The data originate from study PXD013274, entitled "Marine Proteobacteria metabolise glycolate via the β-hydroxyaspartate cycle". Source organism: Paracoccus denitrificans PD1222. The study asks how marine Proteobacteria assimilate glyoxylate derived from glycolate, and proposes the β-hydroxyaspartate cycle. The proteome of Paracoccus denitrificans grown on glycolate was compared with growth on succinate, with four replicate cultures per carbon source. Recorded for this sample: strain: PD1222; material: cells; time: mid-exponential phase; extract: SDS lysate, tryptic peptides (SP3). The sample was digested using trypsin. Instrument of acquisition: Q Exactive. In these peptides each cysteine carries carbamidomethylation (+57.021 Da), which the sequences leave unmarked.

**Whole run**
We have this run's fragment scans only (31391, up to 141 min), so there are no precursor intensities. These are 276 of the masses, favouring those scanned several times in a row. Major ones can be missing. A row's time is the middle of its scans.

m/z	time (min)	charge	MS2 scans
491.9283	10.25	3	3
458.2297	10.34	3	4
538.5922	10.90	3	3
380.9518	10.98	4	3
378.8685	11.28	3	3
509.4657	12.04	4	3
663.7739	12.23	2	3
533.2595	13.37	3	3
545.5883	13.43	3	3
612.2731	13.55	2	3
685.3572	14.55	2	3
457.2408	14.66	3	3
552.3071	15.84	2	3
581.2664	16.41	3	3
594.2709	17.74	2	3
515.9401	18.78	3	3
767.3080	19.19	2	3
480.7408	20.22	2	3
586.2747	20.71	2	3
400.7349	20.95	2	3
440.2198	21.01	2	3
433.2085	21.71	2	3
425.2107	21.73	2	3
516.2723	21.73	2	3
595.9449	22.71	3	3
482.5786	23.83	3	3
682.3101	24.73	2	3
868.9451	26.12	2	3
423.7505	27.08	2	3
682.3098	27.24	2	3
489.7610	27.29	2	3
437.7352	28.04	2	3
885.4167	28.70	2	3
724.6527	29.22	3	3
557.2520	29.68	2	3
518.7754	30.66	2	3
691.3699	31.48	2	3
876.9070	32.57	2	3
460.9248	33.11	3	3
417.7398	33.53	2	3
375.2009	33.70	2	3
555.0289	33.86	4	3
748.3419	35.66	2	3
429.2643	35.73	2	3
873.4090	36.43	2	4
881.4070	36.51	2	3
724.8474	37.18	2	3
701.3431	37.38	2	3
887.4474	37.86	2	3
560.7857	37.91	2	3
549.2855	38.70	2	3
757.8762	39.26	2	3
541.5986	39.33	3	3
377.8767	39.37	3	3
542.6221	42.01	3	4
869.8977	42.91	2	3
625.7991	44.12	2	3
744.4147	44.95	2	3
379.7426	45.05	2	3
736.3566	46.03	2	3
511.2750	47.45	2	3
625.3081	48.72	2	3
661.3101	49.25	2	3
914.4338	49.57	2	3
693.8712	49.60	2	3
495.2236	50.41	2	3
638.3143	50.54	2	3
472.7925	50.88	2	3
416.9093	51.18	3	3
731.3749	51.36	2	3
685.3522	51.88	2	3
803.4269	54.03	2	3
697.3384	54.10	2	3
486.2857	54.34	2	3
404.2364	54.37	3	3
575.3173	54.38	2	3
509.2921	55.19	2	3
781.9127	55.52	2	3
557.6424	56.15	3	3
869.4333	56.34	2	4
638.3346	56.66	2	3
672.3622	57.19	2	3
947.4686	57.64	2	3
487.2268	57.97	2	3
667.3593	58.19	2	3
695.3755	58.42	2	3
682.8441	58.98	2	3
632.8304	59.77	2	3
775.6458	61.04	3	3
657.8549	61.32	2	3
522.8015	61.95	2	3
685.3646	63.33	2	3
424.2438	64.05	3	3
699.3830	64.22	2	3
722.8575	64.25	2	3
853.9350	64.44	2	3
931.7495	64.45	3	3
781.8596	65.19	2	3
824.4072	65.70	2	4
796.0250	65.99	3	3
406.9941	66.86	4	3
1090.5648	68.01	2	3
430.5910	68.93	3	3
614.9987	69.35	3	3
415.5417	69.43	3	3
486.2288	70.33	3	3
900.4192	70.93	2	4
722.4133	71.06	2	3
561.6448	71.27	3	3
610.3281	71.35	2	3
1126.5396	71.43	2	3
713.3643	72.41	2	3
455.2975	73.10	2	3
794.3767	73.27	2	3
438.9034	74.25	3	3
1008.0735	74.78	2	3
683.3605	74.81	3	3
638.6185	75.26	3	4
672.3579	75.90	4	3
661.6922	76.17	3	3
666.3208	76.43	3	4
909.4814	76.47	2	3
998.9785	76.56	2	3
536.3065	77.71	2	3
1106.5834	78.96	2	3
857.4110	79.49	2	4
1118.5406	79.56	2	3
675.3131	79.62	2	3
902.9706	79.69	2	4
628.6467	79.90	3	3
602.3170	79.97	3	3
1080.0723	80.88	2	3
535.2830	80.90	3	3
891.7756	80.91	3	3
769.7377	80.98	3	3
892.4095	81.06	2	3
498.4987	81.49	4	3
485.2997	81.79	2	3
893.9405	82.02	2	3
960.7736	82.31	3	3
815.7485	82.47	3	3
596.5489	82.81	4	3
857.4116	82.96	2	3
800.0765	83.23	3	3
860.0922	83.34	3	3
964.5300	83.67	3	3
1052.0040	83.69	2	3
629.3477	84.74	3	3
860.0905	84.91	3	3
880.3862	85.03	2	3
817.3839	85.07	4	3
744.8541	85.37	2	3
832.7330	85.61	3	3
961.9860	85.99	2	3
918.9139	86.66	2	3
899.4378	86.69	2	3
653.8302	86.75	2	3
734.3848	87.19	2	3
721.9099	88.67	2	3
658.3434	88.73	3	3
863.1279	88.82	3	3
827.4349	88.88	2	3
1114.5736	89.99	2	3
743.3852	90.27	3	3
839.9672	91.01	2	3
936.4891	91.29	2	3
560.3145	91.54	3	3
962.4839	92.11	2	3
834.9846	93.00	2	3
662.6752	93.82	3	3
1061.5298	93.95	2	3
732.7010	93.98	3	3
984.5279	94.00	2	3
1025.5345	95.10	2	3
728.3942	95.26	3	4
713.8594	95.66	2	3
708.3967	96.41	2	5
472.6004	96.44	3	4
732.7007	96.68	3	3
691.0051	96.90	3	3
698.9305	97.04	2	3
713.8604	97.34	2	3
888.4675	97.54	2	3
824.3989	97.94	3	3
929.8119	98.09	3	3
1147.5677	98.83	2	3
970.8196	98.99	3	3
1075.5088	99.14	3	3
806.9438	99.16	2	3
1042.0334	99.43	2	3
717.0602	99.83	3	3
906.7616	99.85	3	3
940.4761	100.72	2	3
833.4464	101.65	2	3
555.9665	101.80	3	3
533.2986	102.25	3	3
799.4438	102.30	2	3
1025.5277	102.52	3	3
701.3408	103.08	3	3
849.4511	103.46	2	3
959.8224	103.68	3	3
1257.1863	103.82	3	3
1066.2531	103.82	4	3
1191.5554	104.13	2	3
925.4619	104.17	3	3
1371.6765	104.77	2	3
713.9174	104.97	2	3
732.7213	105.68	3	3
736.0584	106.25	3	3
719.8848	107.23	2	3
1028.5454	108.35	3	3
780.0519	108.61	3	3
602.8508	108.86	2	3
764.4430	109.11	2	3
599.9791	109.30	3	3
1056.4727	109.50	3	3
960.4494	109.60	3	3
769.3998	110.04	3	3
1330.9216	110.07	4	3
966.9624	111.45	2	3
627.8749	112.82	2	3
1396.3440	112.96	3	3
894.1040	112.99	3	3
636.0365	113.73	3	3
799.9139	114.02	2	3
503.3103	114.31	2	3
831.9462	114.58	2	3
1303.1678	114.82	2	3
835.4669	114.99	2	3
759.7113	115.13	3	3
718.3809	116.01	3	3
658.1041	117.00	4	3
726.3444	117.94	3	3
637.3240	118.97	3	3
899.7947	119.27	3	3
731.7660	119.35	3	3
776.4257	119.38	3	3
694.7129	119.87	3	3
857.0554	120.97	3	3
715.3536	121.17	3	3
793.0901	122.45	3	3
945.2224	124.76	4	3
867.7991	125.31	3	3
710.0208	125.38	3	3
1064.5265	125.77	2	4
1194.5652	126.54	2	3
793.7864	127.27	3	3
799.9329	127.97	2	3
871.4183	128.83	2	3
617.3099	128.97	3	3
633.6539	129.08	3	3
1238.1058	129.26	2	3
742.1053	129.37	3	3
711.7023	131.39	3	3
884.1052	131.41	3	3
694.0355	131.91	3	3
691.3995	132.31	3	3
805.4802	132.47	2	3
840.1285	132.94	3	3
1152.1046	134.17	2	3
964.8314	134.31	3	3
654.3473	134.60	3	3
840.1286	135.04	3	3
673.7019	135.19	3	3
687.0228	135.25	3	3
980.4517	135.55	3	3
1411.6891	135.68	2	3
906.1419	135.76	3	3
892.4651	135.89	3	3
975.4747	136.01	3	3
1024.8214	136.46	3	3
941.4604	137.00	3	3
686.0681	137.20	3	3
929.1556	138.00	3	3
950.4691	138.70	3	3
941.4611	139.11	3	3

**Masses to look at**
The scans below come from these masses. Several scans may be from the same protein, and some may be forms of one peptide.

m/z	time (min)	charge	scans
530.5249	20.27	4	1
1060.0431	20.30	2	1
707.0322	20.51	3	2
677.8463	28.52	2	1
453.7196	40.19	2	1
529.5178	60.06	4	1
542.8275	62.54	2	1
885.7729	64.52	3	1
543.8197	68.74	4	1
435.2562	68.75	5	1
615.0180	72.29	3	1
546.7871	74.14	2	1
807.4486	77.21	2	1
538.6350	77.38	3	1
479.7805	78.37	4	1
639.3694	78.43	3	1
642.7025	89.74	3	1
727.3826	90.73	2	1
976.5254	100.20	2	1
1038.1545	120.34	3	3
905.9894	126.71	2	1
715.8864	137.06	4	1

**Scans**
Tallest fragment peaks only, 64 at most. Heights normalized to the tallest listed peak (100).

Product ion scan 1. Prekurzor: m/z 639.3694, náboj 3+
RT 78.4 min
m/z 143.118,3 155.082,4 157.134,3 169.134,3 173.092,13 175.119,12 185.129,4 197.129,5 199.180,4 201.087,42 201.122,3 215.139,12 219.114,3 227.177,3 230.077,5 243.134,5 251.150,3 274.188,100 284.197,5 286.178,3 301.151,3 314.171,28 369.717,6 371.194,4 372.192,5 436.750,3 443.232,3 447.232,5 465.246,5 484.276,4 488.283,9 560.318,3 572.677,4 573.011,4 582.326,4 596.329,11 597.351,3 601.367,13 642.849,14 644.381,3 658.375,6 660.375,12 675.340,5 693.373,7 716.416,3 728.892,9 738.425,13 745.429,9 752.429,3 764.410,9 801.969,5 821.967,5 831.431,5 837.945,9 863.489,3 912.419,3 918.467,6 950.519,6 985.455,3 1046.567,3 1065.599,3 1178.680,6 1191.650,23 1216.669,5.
Sequence: AELLGIKPENIHIVDVR
Confidence: 0.99
Source protein: Argininosuccinate synthase (argG, A1AZB7)
Marked peaks:
173.092: a2
175.119: y1
199.180: internal LL-CO
201.087: b2
215.139: internal EL-CO
227.177: internal LL
243.134: internal EL
251.150: internal IH
274.188: y2
284.197: internal LLG
286.178: a3
314.171: b3
369.717: y6++
372.192: y3-NH3
465.246: internal HIVD
484.276: b5
488.283: y4
572.677: y15+++
573.011: y15+++ 13C
596.329: y10++
601.367: y5
658.375: b12++
660.375: y11++
738.425: y6
745.429: y13++
801.969: y14++
821.967: b15++
1065.599: b10
1178.680: b11
1191.650: y10
Apparently also in the isolation window: GGDVSFVVEELK (2+), giving b3 230.077, y6 716.416, y7 863.489, y8 950.519

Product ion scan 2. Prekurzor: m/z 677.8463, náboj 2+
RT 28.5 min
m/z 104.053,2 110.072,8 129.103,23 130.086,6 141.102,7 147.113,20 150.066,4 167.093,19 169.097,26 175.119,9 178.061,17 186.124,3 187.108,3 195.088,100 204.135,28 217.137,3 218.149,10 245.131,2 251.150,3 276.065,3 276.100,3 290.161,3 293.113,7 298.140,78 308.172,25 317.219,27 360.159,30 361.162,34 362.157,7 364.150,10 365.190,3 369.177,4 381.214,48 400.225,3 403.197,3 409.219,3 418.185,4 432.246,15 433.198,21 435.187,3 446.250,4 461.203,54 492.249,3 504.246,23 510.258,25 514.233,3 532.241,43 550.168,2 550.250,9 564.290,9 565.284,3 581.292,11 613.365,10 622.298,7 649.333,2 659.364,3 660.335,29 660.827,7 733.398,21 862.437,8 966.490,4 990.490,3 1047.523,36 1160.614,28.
Sequence: GHLGQEPVQSFR
Confidence: 0.99
Source protein: Protoporphyrinogen IX oxidase (Pden_0001, A1AXX4)
Marked peaks:
110.072: immonium H
167.093: a2
175.119: y1
195.088: b2
290.161: b3-H2O
308.172: b3
365.190: b4
409.219: y3
622.298: b6
649.333: y11++
733.398: y6
862.437: y7
990.490: y8
1047.523: y9
1160.614: y10

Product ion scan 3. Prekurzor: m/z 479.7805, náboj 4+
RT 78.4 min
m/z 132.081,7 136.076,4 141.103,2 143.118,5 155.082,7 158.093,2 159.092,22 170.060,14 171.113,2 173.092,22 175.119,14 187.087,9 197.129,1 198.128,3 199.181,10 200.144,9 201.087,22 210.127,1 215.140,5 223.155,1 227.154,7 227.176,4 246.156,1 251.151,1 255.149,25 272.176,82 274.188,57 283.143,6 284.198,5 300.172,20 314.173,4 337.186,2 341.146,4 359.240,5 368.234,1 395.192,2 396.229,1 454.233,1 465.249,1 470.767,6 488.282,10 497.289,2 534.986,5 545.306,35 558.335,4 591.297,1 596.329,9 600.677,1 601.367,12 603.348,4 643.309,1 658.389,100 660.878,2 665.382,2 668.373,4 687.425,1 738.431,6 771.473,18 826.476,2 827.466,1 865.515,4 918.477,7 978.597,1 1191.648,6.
The same neutral mass as scan 1, at another charge and at about the same time. The peaks in common include scan 1's b3, y1, y2, y4, y5, y6, y10 and y10++.
Sequence: AELLGIKPENIHIVDVR
Confidence: 0.99
Source protein: Argininosuccinate synthase (argG, A1AZB7)
Marked peaks:
158.093: y1-NH3
173.092: a2
175.119: y1
201.087: b2
274.188: y2
284.198: internal LLG
314.173: b3
341.146: internal PEN
454.233: internal PENI
465.249: internal HIVD
488.282: y4
497.289: y13+++
534.986: y14+++
596.329: y10++
601.367: y5
738.431: y6
1191.648: y10

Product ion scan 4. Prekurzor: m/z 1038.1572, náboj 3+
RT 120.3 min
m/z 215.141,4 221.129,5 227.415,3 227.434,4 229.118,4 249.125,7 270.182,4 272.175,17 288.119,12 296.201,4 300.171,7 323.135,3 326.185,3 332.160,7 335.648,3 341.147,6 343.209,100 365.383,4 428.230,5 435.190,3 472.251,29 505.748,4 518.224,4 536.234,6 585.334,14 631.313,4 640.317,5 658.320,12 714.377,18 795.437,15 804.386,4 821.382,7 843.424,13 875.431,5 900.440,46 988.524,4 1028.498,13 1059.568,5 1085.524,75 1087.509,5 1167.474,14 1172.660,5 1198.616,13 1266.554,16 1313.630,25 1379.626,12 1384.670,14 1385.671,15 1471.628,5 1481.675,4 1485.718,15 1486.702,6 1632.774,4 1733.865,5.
Sequence: WLQTEYGCEVITFTADLGQGEELEPAR
Confidence: 0.99
Source protein: Argininosuccinate synthase (argG, A1AZB7)
Marked peaks:
215.141: internal IT
221.129: internal TF-CO
229.118: internal EV
249.125: internal TF
272.175: a2
288.119: internal TAD
300.171: b2
326.185: y3-NH3
343.209: y3
428.230: b3
435.190: internal FTAD
472.251: y4
505.748: y9-H2O++
585.334: y5
640.317: b5-H2O
658.320: b5
714.377: y6
821.382: b6
843.424: y7
900.440: y8
1028.498: y9
1085.524: y10
1167.474: b9
1198.616: y11
1266.554: b10
1313.630: y12
1379.626: b11
1384.670: y13
1385.671: y13 13C
1485.718: y14
1632.774: y15

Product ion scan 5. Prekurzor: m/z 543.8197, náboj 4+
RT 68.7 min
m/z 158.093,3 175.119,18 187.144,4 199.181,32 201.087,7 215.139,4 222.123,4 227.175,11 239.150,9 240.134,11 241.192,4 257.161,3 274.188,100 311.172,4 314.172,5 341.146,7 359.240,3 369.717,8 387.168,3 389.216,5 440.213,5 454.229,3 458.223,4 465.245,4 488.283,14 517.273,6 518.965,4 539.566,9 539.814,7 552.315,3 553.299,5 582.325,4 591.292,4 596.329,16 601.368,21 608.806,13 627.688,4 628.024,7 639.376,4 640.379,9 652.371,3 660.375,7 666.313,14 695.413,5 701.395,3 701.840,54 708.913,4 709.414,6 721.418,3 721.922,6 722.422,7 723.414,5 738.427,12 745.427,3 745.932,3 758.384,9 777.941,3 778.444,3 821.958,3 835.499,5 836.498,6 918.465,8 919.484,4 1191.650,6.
Compared with scan 3, the neutral mass is about 256.16 Da heavier. Shared peaks include scan 3's y1, y2, y4, y5, y6, y10 and y10++.
Sequence: QKAELLGIKPENIHIVDVR
Confidence: 0.99
Source protein: Argininosuccinate synthase (argG, A1AZB7)
Marked peaks:
158.093: y1-NH3
175.119: y1
199.181: internal LL-CO
201.087: internal AE
227.175: internal LL
239.150: b2-H2O
240.134: b2-NH3
257.161: b2
274.188: y2
311.172: b3-NH3
314.172: internal AEL
341.146: internal PEN
369.717: y6++
389.216: y3
440.213: b4-NH3
454.229: internal PENI
465.245: internal HIVD
488.283: y4
539.566: parent-NH3++++
539.814: parent-NH3++++ 13C
552.315: b5-H2O
553.299: b5-NH3
591.292: internal PENIH
596.329: y10++
601.368: y5
639.376: y17+++
652.371: b12-H2O++
660.375: y11++
708.913: b13-H2O++
709.414: b13-H2O++ 13C
722.422: b7-H2O
738.427: y6
745.427: y13++
745.932: y13++ 13C
777.941: b14-NH3++
778.444: b14-NH3++ 13C
835.499: b8-H2O
836.498: b8-H2O 13C
1191.650: y10

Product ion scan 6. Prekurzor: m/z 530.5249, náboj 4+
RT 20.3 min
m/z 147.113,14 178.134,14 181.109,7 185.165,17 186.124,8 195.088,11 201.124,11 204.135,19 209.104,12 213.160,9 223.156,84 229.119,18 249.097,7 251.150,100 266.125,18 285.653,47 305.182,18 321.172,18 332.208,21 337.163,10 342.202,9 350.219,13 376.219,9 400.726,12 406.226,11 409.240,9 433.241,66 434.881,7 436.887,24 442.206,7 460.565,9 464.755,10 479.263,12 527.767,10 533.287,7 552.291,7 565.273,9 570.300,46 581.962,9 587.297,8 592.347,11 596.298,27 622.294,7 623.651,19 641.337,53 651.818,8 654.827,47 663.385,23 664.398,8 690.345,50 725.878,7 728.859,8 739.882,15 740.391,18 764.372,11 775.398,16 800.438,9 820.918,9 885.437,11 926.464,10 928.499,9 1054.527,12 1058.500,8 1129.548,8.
Sequence: HLVEIAHQHGADAVAHGATGK
Confidence: 0.99
Source protein: Argininosuccinate synthase (argG, A1AZB7)
Marked peaks:
147.113: y1
181.109: internal AH-CO
185.165: internal LV-CO
186.124: y2-H2O
195.088: internal HG
201.124: internal VE-CO
204.135: y2
209.104: internal AH
213.160: internal LV
223.156: a2
229.119: internal VE
251.150: b2
266.125: internal HQ
285.653: y6++
305.182: y3
321.172: y7++
332.208: b3-H2O
337.163: internal AHQ
342.202: internal LVE
350.219: b3
376.219: y4
400.726: b7++
406.226: y9++
433.241: y5
436.887: b12+++
460.565: b13+++
464.755: b8++
479.263: b4
527.767: y12++
533.287: b9++
552.291: y6-H2O
570.300: y6
581.962: b17+++
587.297: y13-H2O++
592.347: b5
596.298: y13++
623.651: y19+++
641.337: y7
651.818: y14-NH3++
654.827: b12++
663.385: b6
690.345: b13++
728.859: y15++
739.882: b14++
764.372: y16++
775.398: b15++
800.438: b7
820.918: y17++
885.437: y18++
926.464: y10
928.499: b8
1054.527: y12

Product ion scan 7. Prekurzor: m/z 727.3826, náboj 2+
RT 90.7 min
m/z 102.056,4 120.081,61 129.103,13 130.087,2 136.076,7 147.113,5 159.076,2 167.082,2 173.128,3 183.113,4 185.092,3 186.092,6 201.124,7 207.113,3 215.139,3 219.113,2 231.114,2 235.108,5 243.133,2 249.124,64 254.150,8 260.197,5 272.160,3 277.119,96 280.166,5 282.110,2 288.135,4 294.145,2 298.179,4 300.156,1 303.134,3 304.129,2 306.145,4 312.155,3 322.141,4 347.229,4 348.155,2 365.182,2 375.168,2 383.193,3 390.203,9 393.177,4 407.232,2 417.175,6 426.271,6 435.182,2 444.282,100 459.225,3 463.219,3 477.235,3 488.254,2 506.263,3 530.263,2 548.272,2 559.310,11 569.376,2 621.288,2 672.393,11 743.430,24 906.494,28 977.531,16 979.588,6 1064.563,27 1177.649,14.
Sequence: FELSAYALDPSIK
Confidence: 0.99
Source protein: Argininosuccinate synthase (argG, A1AZB7)
Marked peaks:
102.056: immonium E
120.081: immonium F
129.103: y1-H2O
130.087: y1-NH3
136.076: immonium Y
147.113: y1
159.076: internal SA
167.082: internal PS-H2O
173.128: internal LS-CO
183.113: internal LS-H2O
185.092: internal PS
201.124: internal LS
207.113: internal AY-CO
215.139: internal EL-CO
235.108: internal AY
243.133: internal EL
249.124: a2
254.150: internal LSA-H2O
260.197: y2
272.160: internal LSA
277.119: b2
280.166: internal PSI-H2O
298.179: internal PSI
300.156: internal ALD
304.129: internal SAY-H2O
306.145: internal AYA
322.141: internal SAY
347.229: y3
390.203: b3
393.177: internal SAYA
426.271: y4-H2O
444.282: y4
459.225: b4-H2O
463.219: internal YALD
477.235: b4
530.263: b5-H2O
548.272: b5
559.310: y5
672.393: y6
743.430: y7
906.494: y8
977.531: y9
1064.563: y10
1177.649: y11

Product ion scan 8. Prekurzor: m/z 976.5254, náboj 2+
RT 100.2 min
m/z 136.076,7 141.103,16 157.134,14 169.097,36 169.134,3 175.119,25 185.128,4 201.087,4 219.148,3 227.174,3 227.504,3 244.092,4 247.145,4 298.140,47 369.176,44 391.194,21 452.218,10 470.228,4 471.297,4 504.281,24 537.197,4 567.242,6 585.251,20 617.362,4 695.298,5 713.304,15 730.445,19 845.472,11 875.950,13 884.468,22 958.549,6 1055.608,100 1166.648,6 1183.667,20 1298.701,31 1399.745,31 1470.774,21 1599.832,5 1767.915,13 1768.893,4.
Sequence: AIPAEATDQPLDLIITDR
Confidence: 0.99
Source protein: 5-formyltetrahydrofolate cyclo-ligase (Pden_1385, A1B1U2)
Marked peaks:
141.103: internal PA-CO
157.134: a2
169.097: internal PA
175.119: y1
185.128: b2
201.087: internal AE
227.174: internal LI
244.092: internal DQ
298.140: internal PAE
369.176: internal PAEA
391.194: y3
470.228: internal PAEAT
504.281: y4
585.251: internal PAEATD
617.362: y5
730.445: y6
845.472: y7
875.950: y16-NH3++
884.468: y16++
958.549: y8
1055.608: y9
1166.648: y10-NH3
1183.667: y10
1298.701: y11
1399.745: y12
1470.774: y13
1599.832: y14
1767.915: y16

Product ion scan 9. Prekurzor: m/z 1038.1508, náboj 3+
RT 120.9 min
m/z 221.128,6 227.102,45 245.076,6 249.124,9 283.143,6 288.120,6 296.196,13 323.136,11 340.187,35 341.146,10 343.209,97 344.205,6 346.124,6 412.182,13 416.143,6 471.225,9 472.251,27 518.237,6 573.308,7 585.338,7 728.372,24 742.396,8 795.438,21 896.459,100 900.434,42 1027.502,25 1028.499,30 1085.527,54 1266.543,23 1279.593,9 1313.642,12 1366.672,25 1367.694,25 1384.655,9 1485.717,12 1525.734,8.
The same precursor as scan 4. The peaks in common include scan 4's y4, y5, y8, y9, y10, y12, y13 and y14.
Sequence: WLQTEYGCEVITFTADLGQGEELEPAR
Confidence: 0.90
Source protein: Argininosuccinate synthase (argG, A1AZB7)
Marked peaks:
221.128: internal TF-CO
227.102: internal EP
249.124: internal TF
288.120: internal TAD
340.187: internal LEP
343.209: y3
472.251: y4
585.338: y5
900.434: y8
1028.499: y9
1085.527: y10
1266.543: b10
1313.642: y12
1366.672: y13-H2O
1384.655: y13
1485.717: y14

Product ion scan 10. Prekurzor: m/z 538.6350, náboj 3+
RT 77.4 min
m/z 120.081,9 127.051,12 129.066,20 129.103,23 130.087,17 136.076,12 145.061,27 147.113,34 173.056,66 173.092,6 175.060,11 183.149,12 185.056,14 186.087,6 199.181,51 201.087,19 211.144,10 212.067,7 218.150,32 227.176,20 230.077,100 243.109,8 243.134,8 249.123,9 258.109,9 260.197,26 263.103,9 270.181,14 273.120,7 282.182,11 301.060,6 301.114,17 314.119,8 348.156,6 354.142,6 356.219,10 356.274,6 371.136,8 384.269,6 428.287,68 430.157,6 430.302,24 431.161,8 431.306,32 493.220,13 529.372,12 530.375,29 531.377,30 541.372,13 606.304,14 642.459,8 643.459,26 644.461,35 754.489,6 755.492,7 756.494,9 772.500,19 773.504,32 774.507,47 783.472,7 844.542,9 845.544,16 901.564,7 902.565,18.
Sequence: LIEFAEQNQIPIAK
Confidence: 0.99
Source protein: Argininosuccinate synthase (argG, A1AZB7)
Marked peaks:
120.081: immonium F
129.103: y1-H2O
130.087: y1-NH3
147.113: y1
199.181: a2
218.150: y2
227.176: b2
282.182: internal PIA
348.156: internal EFA
356.219: b3
428.287: y4
541.372: y5
783.472: y7

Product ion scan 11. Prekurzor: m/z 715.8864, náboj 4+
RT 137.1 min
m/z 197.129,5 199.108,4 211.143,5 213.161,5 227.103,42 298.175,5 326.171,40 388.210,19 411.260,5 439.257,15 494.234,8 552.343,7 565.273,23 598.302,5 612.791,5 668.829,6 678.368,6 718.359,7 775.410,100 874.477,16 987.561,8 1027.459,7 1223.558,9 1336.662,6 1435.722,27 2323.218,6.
Sequence: FGTSHPPTDSPVLVPEVLIVPLAGFDR
Confidence: 0.90
Source protein: 5-formyltetrahydrofolate cyclo-ligase (Pden_1385, A1B1U2)
Marked peaks:
197.129: internal PV
199.108: internal PT
211.143: internal PL
213.161: internal VL
227.103: internal PE
326.171: internal VPE
388.210: y7++
439.257: internal LVPE
494.234: y4
552.343: internal PEVLI
565.273: y5
668.829: b13++
678.368: y6
718.359: b14++
775.410: y7
874.477: y8
987.561: y9
1027.459: b10
1223.558: b12
1336.662: b13
1435.722: b14

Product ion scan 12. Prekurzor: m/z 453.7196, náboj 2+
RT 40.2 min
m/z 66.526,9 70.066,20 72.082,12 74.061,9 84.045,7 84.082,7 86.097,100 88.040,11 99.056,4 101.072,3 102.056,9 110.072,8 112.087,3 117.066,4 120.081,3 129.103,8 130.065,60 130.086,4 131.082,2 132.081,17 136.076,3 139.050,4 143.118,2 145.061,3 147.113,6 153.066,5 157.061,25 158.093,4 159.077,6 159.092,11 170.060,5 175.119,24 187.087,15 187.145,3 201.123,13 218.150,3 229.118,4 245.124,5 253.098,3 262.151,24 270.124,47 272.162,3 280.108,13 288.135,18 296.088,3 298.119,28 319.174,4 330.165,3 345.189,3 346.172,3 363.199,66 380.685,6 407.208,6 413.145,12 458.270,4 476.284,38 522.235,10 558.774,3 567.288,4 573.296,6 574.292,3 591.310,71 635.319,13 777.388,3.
Sequence: EWDLTSR
Confidence: 0.99
Source protein: Argininosuccinate synthase (argG, A1AZB7)
Marked peaks:
74.061: immonium T
84.045: immonium E-H2O
86.097: immonium L/I
88.040: immonium D
102.056: a1
112.087: immonium R-NH3
158.093: y1-NH3
159.092: immonium W
175.119: y1
201.123: internal DL-CO
229.118: internal DL
245.124: y2-NH3
262.151: y2
288.135: a2
298.119: b2-H2O
330.165: internal DLT
345.189: y3-H2O
346.172: y3-NH3
363.199: y3
380.685: y6-NH3++
413.145: b3-H2O
458.270: y4-H2O
476.284: y4
573.296: y5-H2O
591.310: y5
777.388: y6
Apparently also in the isolation window: TGIIDTMR (2+), giving b2 159.077, b3 272.162, y3 407.208, y4 522.235, y5 635.319

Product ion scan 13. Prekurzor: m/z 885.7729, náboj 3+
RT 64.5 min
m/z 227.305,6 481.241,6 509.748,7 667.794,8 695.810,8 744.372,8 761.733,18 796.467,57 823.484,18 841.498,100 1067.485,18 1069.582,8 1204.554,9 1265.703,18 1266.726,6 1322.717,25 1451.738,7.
Sequence: GEADPRPAMAAHEGPVCLPVVTGPAR
Confidence: 0.60
Competing matches: something else 0.40
Source protein: 5-formyltetrahydrofolate cyclo-ligase (Pden_1385, A1B1U2), if the peptide is right
Marked peaks:
695.810: b14++
796.467: y8
1067.485: b11
1069.582: y10
1204.554: b12
1265.703: y12
1322.717: y13

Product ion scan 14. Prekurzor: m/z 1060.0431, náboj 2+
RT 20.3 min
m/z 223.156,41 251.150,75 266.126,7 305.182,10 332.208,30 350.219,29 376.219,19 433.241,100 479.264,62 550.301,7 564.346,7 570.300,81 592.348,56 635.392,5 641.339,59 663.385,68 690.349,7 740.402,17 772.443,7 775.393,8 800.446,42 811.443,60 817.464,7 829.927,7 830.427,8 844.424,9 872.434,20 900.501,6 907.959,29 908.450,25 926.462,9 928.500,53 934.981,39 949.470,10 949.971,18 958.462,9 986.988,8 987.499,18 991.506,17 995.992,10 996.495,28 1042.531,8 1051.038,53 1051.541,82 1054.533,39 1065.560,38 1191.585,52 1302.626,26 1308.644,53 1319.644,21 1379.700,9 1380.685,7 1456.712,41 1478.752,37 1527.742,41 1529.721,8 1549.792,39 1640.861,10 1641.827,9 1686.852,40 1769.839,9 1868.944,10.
Same neutral mass as scan 6, at another charge and at about the same time. Recurring here: that scan's b15++, y3, y4, y5, y6, y7, y10 and y12.
Sequence: HLVEIAHQHGADAVAHGATGK
Confidence: 0.99
Source protein: Argininosuccinate synthase (argG, A1AZB7)
Marked peaks:
223.156: a2
251.150: b2
266.126: internal HQ
305.182: y3
332.208: b3-H2O
350.219: b3
376.219: y4
433.241: y5
479.264: b4
570.300: y6
592.348: b5
635.392: a6
641.339: y7
663.385: b6
690.349: b13++
740.402: y8
772.443: a7
775.393: b15++
800.446: b7
811.443: y9
872.434: b17++
900.501: a8
907.959: b18++
908.450: y10-H2O
926.462: y10
928.500: b8
934.981: y19++
949.470: b19-H2O++
949.971: b19-NH3++
986.988: b20++
991.506: y20++
1051.038: parent-H2O++
1051.541: parent-NH3++
1054.533: y12
1065.560: b9
1191.585: y13
1302.626: y14-NH3
1308.644: b12
1319.644: y14
1379.700: b13
1456.712: y15
1478.752: b14
1527.742: y16
1549.792: b15
1686.852: b16
1868.944: y19

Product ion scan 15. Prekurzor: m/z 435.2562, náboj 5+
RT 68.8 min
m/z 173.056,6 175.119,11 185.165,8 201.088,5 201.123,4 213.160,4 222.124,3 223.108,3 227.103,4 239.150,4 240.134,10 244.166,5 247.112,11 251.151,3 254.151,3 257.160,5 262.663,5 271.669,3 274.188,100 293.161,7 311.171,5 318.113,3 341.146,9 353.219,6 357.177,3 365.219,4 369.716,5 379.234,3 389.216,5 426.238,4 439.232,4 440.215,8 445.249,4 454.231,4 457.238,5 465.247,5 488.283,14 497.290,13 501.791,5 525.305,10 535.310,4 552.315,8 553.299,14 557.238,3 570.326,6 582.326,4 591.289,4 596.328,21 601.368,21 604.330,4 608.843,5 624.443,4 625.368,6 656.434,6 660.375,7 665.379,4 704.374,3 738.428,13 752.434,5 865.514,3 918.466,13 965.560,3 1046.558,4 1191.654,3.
The same neutral mass as scan 5, at another charge and at about the same time. Recurring here: scan 5's y3, y4, y5, y6, y6++, y10, y10++ and y11++.
Sequence: QKAELLGIKPENIHIVDVR
Confidence: 0.99
Source protein: Argininosuccinate synthase (argG, A1AZB7)
Marked peaks:
175.119: y1
185.165: internal IV-CO
201.088: internal AE
213.160: internal IV
227.103: internal PE
239.150: b2-H2O
240.134: b2-NH3
251.151: internal IH
257.160: b2
274.188: y2
311.171: b3-NH3
341.146: internal PEN
357.177: internal ENI
369.716: y6++
389.216: y3
439.232: b4-H2O
440.215: b4-NH3
454.231: internal PENI
457.238: b4
465.247: internal HIVD
488.283: y4
497.290: y13+++
552.315: b5-H2O
553.299: b5-NH3
570.326: b5
591.289: internal PENIH
596.328: y10++
601.368: y5
660.375: y11++
704.374: internal PENIHI
738.428: y6
965.560: y8
1191.654: y10

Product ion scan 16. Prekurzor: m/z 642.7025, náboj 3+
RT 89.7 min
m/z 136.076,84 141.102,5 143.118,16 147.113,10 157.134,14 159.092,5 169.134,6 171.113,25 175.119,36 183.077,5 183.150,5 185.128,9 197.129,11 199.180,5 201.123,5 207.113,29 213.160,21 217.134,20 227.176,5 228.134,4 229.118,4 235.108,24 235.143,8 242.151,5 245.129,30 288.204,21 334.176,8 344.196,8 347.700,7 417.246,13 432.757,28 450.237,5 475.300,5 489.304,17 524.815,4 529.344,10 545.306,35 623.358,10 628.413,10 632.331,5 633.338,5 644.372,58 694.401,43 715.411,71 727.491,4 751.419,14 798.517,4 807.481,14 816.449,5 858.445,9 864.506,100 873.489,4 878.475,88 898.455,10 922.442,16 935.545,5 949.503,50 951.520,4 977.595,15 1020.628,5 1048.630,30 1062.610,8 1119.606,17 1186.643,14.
Sequence: AQRPVAAIGLAYAVQEIR
Confidence: 0.99
Source protein: 5-formyltetrahydrofolate cyclo-ligase (Pden_1385, A1B1U2)
Marked peaks:
136.076: immonium Y
143.118: internal VA-CO
157.134: internal AI-CO
169.134: internal PV-CO
171.113: internal VA
175.119: y1
183.077: b2-NH3
185.128: internal AI
197.129: internal PV
207.113: internal AY-CO
228.134: internal VQ
235.108: internal AY
242.151: internal VAA
288.204: y2
334.176: internal YAV
347.700: b7++
417.246: y3
432.757: b9++
489.304: b10++
524.815: b11++
545.306: y4
623.358: b6
644.372: y5
694.401: b7
715.411: y6
807.481: b8
864.506: b9
878.475: y7
949.503: y8
977.595: b10
1020.628: a11
1048.630: b11
1062.610: y9
1119.606: y10

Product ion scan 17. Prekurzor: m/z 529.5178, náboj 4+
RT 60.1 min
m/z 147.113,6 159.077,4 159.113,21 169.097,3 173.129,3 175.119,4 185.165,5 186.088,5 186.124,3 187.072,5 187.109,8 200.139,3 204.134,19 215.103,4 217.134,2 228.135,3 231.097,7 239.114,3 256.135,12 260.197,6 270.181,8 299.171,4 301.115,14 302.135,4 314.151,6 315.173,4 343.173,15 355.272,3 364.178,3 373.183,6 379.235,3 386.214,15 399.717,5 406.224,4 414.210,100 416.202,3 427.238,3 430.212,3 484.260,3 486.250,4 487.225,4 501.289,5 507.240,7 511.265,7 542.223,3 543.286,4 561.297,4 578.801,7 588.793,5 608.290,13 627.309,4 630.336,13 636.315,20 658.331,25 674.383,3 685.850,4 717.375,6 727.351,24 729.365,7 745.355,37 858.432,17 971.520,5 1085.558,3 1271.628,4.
Sequence: RGEAPFSVDANLLHTSSEGK
Confidence: 0.99
Source protein: Argininosuccinate synthase (argG, A1AZB7)
Marked peaks:
147.113: y1
159.077: internal GE-CO
169.097: internal AP
186.088: internal AN
186.124: y2-H2O
187.072: internal GE
187.109: y2-NH3
200.139: internal NL-CO
204.134: y2
215.103: internal VD
228.135: internal NL
239.114: internal HT
256.135: b5++
299.171: internal ANL
301.115: internal DAN
302.135: internal SVD
315.173: a3
343.173: b3
364.178: b7-H2O++
373.183: b7++
386.214: a4
414.210: b4
507.240: y5
511.265: b5
543.286: y10++
578.801: y11++
608.290: y6
627.309: y12-H2O++
630.336: a6
636.315: y12++
658.331: b6
685.850: b13++
727.351: b7-H2O
729.365: y14++
745.355: b7
858.432: y8
971.520: y9
1085.558: y10
1271.628: y12

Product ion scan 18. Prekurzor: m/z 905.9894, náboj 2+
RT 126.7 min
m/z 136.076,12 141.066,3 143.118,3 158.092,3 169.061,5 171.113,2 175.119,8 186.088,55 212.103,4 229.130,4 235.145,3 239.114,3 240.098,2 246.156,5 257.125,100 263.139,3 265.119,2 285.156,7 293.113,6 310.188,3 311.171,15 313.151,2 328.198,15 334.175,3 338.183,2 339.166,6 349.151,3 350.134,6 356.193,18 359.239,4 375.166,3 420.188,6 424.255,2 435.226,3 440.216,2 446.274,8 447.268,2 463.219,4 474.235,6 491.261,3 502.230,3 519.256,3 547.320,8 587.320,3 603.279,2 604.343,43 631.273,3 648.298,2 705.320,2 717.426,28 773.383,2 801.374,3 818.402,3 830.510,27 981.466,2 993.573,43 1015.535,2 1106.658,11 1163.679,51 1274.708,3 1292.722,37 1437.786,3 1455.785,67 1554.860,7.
Sequence: ANAVYEGLYLLGTSIAR
Confidence: 0.99
Source protein: Argininosuccinate synthase (argG, A1AZB7)
Marked peaks:
136.076: immonium Y
143.118: internal AV-CO
158.092: a2
169.061: b2-NH3
171.113: internal AV
175.119: y1
186.088: b2
229.130: a3
235.145: internal VY-CO
239.114: b3-H2O
240.098: b3-NH3
246.156: y2
257.125: b3
263.139: internal VY
265.119: internal YE-CO
285.156: internal NAV
293.113: internal YE
328.198: a4
334.175: internal AVY
338.183: b4-H2O
339.166: b4-NH3
350.134: internal YEG
356.193: b4
359.239: y3
446.274: y4
463.219: internal AVYE
491.261: a5
502.230: b5-NH3
519.256: b5
547.320: y5
587.320: y6-NH3
604.343: y6
631.273: b6-NH3
648.298: b6
705.320: b7
717.426: y7
801.374: b8-NH3
818.402: b8
830.510: y8
981.466: b9
993.573: y9
1106.658: y10
1163.679: y11
1274.708: y12-H2O
1292.722: y12
1437.786: y13-H2O
1455.785: y13
1554.860: y14

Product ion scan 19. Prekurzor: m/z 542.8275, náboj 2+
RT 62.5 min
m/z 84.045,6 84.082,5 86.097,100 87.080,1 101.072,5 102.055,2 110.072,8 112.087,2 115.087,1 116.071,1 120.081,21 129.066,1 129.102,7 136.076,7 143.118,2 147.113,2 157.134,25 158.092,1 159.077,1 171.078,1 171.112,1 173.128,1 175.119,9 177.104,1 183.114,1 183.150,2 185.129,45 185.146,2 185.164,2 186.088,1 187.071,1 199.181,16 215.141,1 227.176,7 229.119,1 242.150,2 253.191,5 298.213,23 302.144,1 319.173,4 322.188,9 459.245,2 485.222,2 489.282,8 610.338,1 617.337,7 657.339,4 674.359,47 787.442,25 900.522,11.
Sequence: ALLLGQGLSGR
Confidence: 0.99
Source protein: Protoporphyrinogen IX oxidase (Pden_0001, A1AXX4)
Marked peaks:
84.045: immonium Q-NH3
86.097: immonium L/I
101.072: immonium Q
112.087: immonium R-NH3
143.118: internal LG-CO
157.134: a2
158.092: y1-NH3
171.112: internal LG
175.119: y1
185.129: b2
186.088: internal GQ
199.181: internal LL-CO
227.176: internal LL
298.213: b3
302.144: y3-NH3
319.173: y3
489.282: y5
617.337: y6
674.359: y7
787.442: y8
900.522: y9

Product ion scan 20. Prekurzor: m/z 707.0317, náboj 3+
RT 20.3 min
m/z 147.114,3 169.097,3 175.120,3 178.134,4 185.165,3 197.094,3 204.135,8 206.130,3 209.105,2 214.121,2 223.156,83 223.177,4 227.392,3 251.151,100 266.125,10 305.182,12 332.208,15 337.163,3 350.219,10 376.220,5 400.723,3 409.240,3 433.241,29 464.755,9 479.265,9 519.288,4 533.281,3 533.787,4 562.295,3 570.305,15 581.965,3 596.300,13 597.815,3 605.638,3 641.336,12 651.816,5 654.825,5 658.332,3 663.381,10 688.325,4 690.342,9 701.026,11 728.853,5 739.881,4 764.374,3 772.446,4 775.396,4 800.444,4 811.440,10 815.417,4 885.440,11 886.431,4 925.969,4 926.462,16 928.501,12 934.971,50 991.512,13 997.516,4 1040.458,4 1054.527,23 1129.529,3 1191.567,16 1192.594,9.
The same neutral mass as scan 14, in a different charge state and at about the same time. The peaks in common include that scan's y6, y7, y9, y10, y12, y13, y19++ and y20++.
Sequence: HLVEIAHQHGADAVAHGATGK
Confidence: 0.99
Source protein: Argininosuccinate synthase (argG, A1AZB7)
Marked peaks:
147.114: y1
204.135: y2
209.105: internal AH
223.156: a2
251.151: b2
266.125: internal HQ
305.182: y3
332.208: b3-H2O
337.163: internal AHQ
350.219: b3
376.220: y4
400.723: b7++
433.241: y5
464.755: b8++
479.265: b4
533.281: b9++
533.787: b9++ 13C
570.305: y6
596.300: y13++
641.336: y7
651.816: y14-NH3++
654.825: b12++
663.381: b6
690.342: b13++
701.026: parent-H2O+++
728.853: y15++
739.881: b14++
764.374: y16++
772.446: a7
775.396: b15++
800.444: b7
811.440: y9
885.440: y18++
925.969: y19-H2O++
926.462: y10
928.501: b8
934.971: y19++
991.512: y20++
997.516: y11
1054.527: y12
1191.567: y13

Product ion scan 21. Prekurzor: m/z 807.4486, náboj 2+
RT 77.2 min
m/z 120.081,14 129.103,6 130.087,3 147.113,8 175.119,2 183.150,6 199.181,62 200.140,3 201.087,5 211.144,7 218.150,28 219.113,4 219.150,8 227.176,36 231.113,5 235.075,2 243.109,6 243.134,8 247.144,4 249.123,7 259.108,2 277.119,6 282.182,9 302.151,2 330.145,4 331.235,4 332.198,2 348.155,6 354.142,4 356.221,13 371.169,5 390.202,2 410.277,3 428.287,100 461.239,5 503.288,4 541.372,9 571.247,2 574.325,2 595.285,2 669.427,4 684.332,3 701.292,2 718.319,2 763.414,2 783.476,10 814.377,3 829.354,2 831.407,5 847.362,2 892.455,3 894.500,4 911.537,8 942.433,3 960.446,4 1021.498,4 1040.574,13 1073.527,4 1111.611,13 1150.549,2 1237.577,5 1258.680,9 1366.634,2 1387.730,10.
Same neutral mass as scan 10, at another charge and at about the same time. The peaks in common include scan 10's b2, b3, y1, y2, y4, y5 and y7.
Sequence: LIEFAEQNQIPIAK
Confidence: 0.99
Source protein: Argininosuccinate synthase (argG, A1AZB7)
Marked peaks:
120.081: immonium F
129.103: y1-H2O
130.087: y1-NH3
147.113: y1
183.150: internal IP-CO
199.181: a2
200.140: y2-H2O
201.087: internal AE
211.144: internal IP
218.150: y2
219.113: internal FA
227.176: b2
243.109: internal QN
243.134: internal IE
249.123: internal EF-CO
259.108: internal EF-H2O
277.119: internal EF
282.182: internal PIA
330.145: internal EFA-H2O
331.235: y3
348.155: internal EFA
356.221: b3
371.169: internal QNQ
390.202: internal IEF
410.277: y4-H2O
428.287: y4
461.239: internal IEFA
503.288: b4
541.372: y5
574.325: b5
669.427: y6
783.476: y7
894.500: y8-NH3
911.537: y8
1040.574: y9
1073.527: b9
1111.611: y10
1258.680: y11
1387.730: y12

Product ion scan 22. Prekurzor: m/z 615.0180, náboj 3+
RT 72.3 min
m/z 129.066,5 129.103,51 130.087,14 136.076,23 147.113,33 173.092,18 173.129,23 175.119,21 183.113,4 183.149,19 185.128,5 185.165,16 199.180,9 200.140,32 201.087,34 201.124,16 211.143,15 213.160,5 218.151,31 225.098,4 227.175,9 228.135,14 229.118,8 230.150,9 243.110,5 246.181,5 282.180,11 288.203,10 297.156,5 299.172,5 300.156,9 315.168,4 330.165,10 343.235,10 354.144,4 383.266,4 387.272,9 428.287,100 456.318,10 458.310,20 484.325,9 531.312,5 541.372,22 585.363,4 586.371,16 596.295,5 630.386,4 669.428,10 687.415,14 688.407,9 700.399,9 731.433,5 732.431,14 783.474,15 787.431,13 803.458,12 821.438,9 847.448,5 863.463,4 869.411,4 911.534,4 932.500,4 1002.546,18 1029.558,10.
Relative to scan 10, the neutral mass is about 229.15 Da heavier. Shared peaks include scan 10's y1, y2, y4, y5 and y7. Shifted by that mass: that scan's b2 to 456.318 (b4 here), b3 to 585.363 (b5 here).
Sequence: TKLIEFAEQNQIPIAK
Confidence: 0.99
Source protein: Argininosuccinate synthase (argG, A1AZB7)
Marked peaks:
129.103: y1-H2O
130.087: y1-NH3
147.113: y1
200.140: y2-H2O
201.124: y2-NH3
218.151: y2
230.150: b2
282.180: internal PIA
343.235: b3
428.287: y4
456.318: b4
541.372: y5
585.363: b5
669.428: y6
732.431: b6
783.474: y7
911.534: y8
Apparently also in the isolation window: AEVIANLSEGQTVEGVVK (3+), giving b2 201.087, y2 246.181, b3 300.156, y5 531.312, y6 630.386, y7 731.433

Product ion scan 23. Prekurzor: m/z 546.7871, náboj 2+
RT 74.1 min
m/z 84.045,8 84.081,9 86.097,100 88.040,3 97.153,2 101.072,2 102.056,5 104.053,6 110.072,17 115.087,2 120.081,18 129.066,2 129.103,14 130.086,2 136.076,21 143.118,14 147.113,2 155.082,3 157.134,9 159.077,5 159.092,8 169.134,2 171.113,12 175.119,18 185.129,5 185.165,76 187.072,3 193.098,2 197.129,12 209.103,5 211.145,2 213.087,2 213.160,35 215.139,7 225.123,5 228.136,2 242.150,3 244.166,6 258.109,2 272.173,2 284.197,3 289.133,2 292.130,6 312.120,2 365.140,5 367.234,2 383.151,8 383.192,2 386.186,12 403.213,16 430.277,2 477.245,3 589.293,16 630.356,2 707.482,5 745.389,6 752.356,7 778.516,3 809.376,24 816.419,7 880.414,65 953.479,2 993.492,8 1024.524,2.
Sequence: VLAGYWPMR
Confidence: 0.99
Source protein: 5-formyltetrahydrofolate cyclo-ligase (Pden_1385, A1B1U2)
Marked peaks:
86.097: immonium L/I
101.072: internal AG-CO
104.053: immonium M
129.066: internal AG
136.076: immonium Y
157.134: internal LA-CO
159.092: immonium W
175.119: y1
185.129: internal LA
185.165: a2
213.160: b2
242.150: internal LAG
284.197: b3
289.133: y2-NH3
292.130: internal AGY
386.186: y3-NH3
403.213: y3
589.293: y4
752.356: y5
809.376: y6
880.414: y7
993.492: y8

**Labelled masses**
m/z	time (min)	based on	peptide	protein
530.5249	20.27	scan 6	HLVEIAHQHGADAVAHGATGK	argG
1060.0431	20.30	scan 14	HLVEIAHQHGADAVAHGATGK	argG
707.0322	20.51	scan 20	HLVEIAHQHGADAVAHGATGK	argG
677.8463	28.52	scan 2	GHLGQEPVQSFR	Protoporphyrinogen IX oxidase (A1AXX4)
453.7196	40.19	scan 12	EWDLTSR	argG
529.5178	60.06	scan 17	RGEAPFSVDANLLHTSSEGK	argG
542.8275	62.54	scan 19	ALLLGQGLSGR	Protoporphyrinogen IX oxidase (A1AXX4)
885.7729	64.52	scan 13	GEADPRPAMAAHEGPVCLPVVTGPAR (uncertain)	5-formyltetrahydrofolate cyclo-ligase (A1B1U2), if the peptide is right
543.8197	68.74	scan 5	QKAELLGIKPENIHIVDVR	argG
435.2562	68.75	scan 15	QKAELLGIKPENIHIVDVR	argG
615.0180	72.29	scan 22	TKLIEFAEQNQIPIAK	argG
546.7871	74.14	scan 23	VLAGYWPMR	5-formyltetrahydrofolate cyclo-ligase (A1B1U2)
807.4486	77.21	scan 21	LIEFAEQNQIPIAK	argG
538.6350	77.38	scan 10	LIEFAEQNQIPIAK	argG
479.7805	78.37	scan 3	AELLGIKPENIHIVDVR	argG
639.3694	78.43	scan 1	AELLGIKPENIHIVDVR	argG
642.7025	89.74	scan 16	AQRPVAAIGLAYAVQEIR	5-formyltetrahydrofolate cyclo-ligase (A1B1U2)
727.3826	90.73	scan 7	FELSAYALDPSIK	argG
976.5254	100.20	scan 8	AIPAEATDQPLDLIITDR	5-formyltetrahydrofolate cyclo-ligase (A1B1U2)
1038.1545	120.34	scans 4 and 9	WLQTEYGCEVITFTADLGQGEELEPAR	argG
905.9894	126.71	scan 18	ANAVYEGLYLLGTSIAR	argG
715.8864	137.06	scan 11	FGTSHPPTDSPVLVPEVLIVPLAGFDR	5-formyltetrahydrofolate cyclo-ligase (A1B1U2)

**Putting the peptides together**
- Scans 1, 3, 4, 5, 6, 7, 9, 10, 12, 14, 15, 17, 18, 20, 21 and 22: 10 peptides of Argininosuccinate synthase (argG, A1AZB7). These scans cover residues 24-69, 83-99, 105-125, 132-144, 151-173 and 176-195 of its 408 residues.
- Scans 2 and 19: 2 peptides of Protoporphyrinogen IX oxidase (Pden_0001, A1AXX4). These scans cover residues 41-52 and 114-124 of its 148 residues.
- Scans 8, 11, 16 and 23: 4 peptides of 5-formyltetrahydrofolate cyclo-ligase (Pden_1385, A1B1U2). These scans cover residues 41-49, 91-117 and 138-173 of its 194 residues. Scan 13 may belong here too.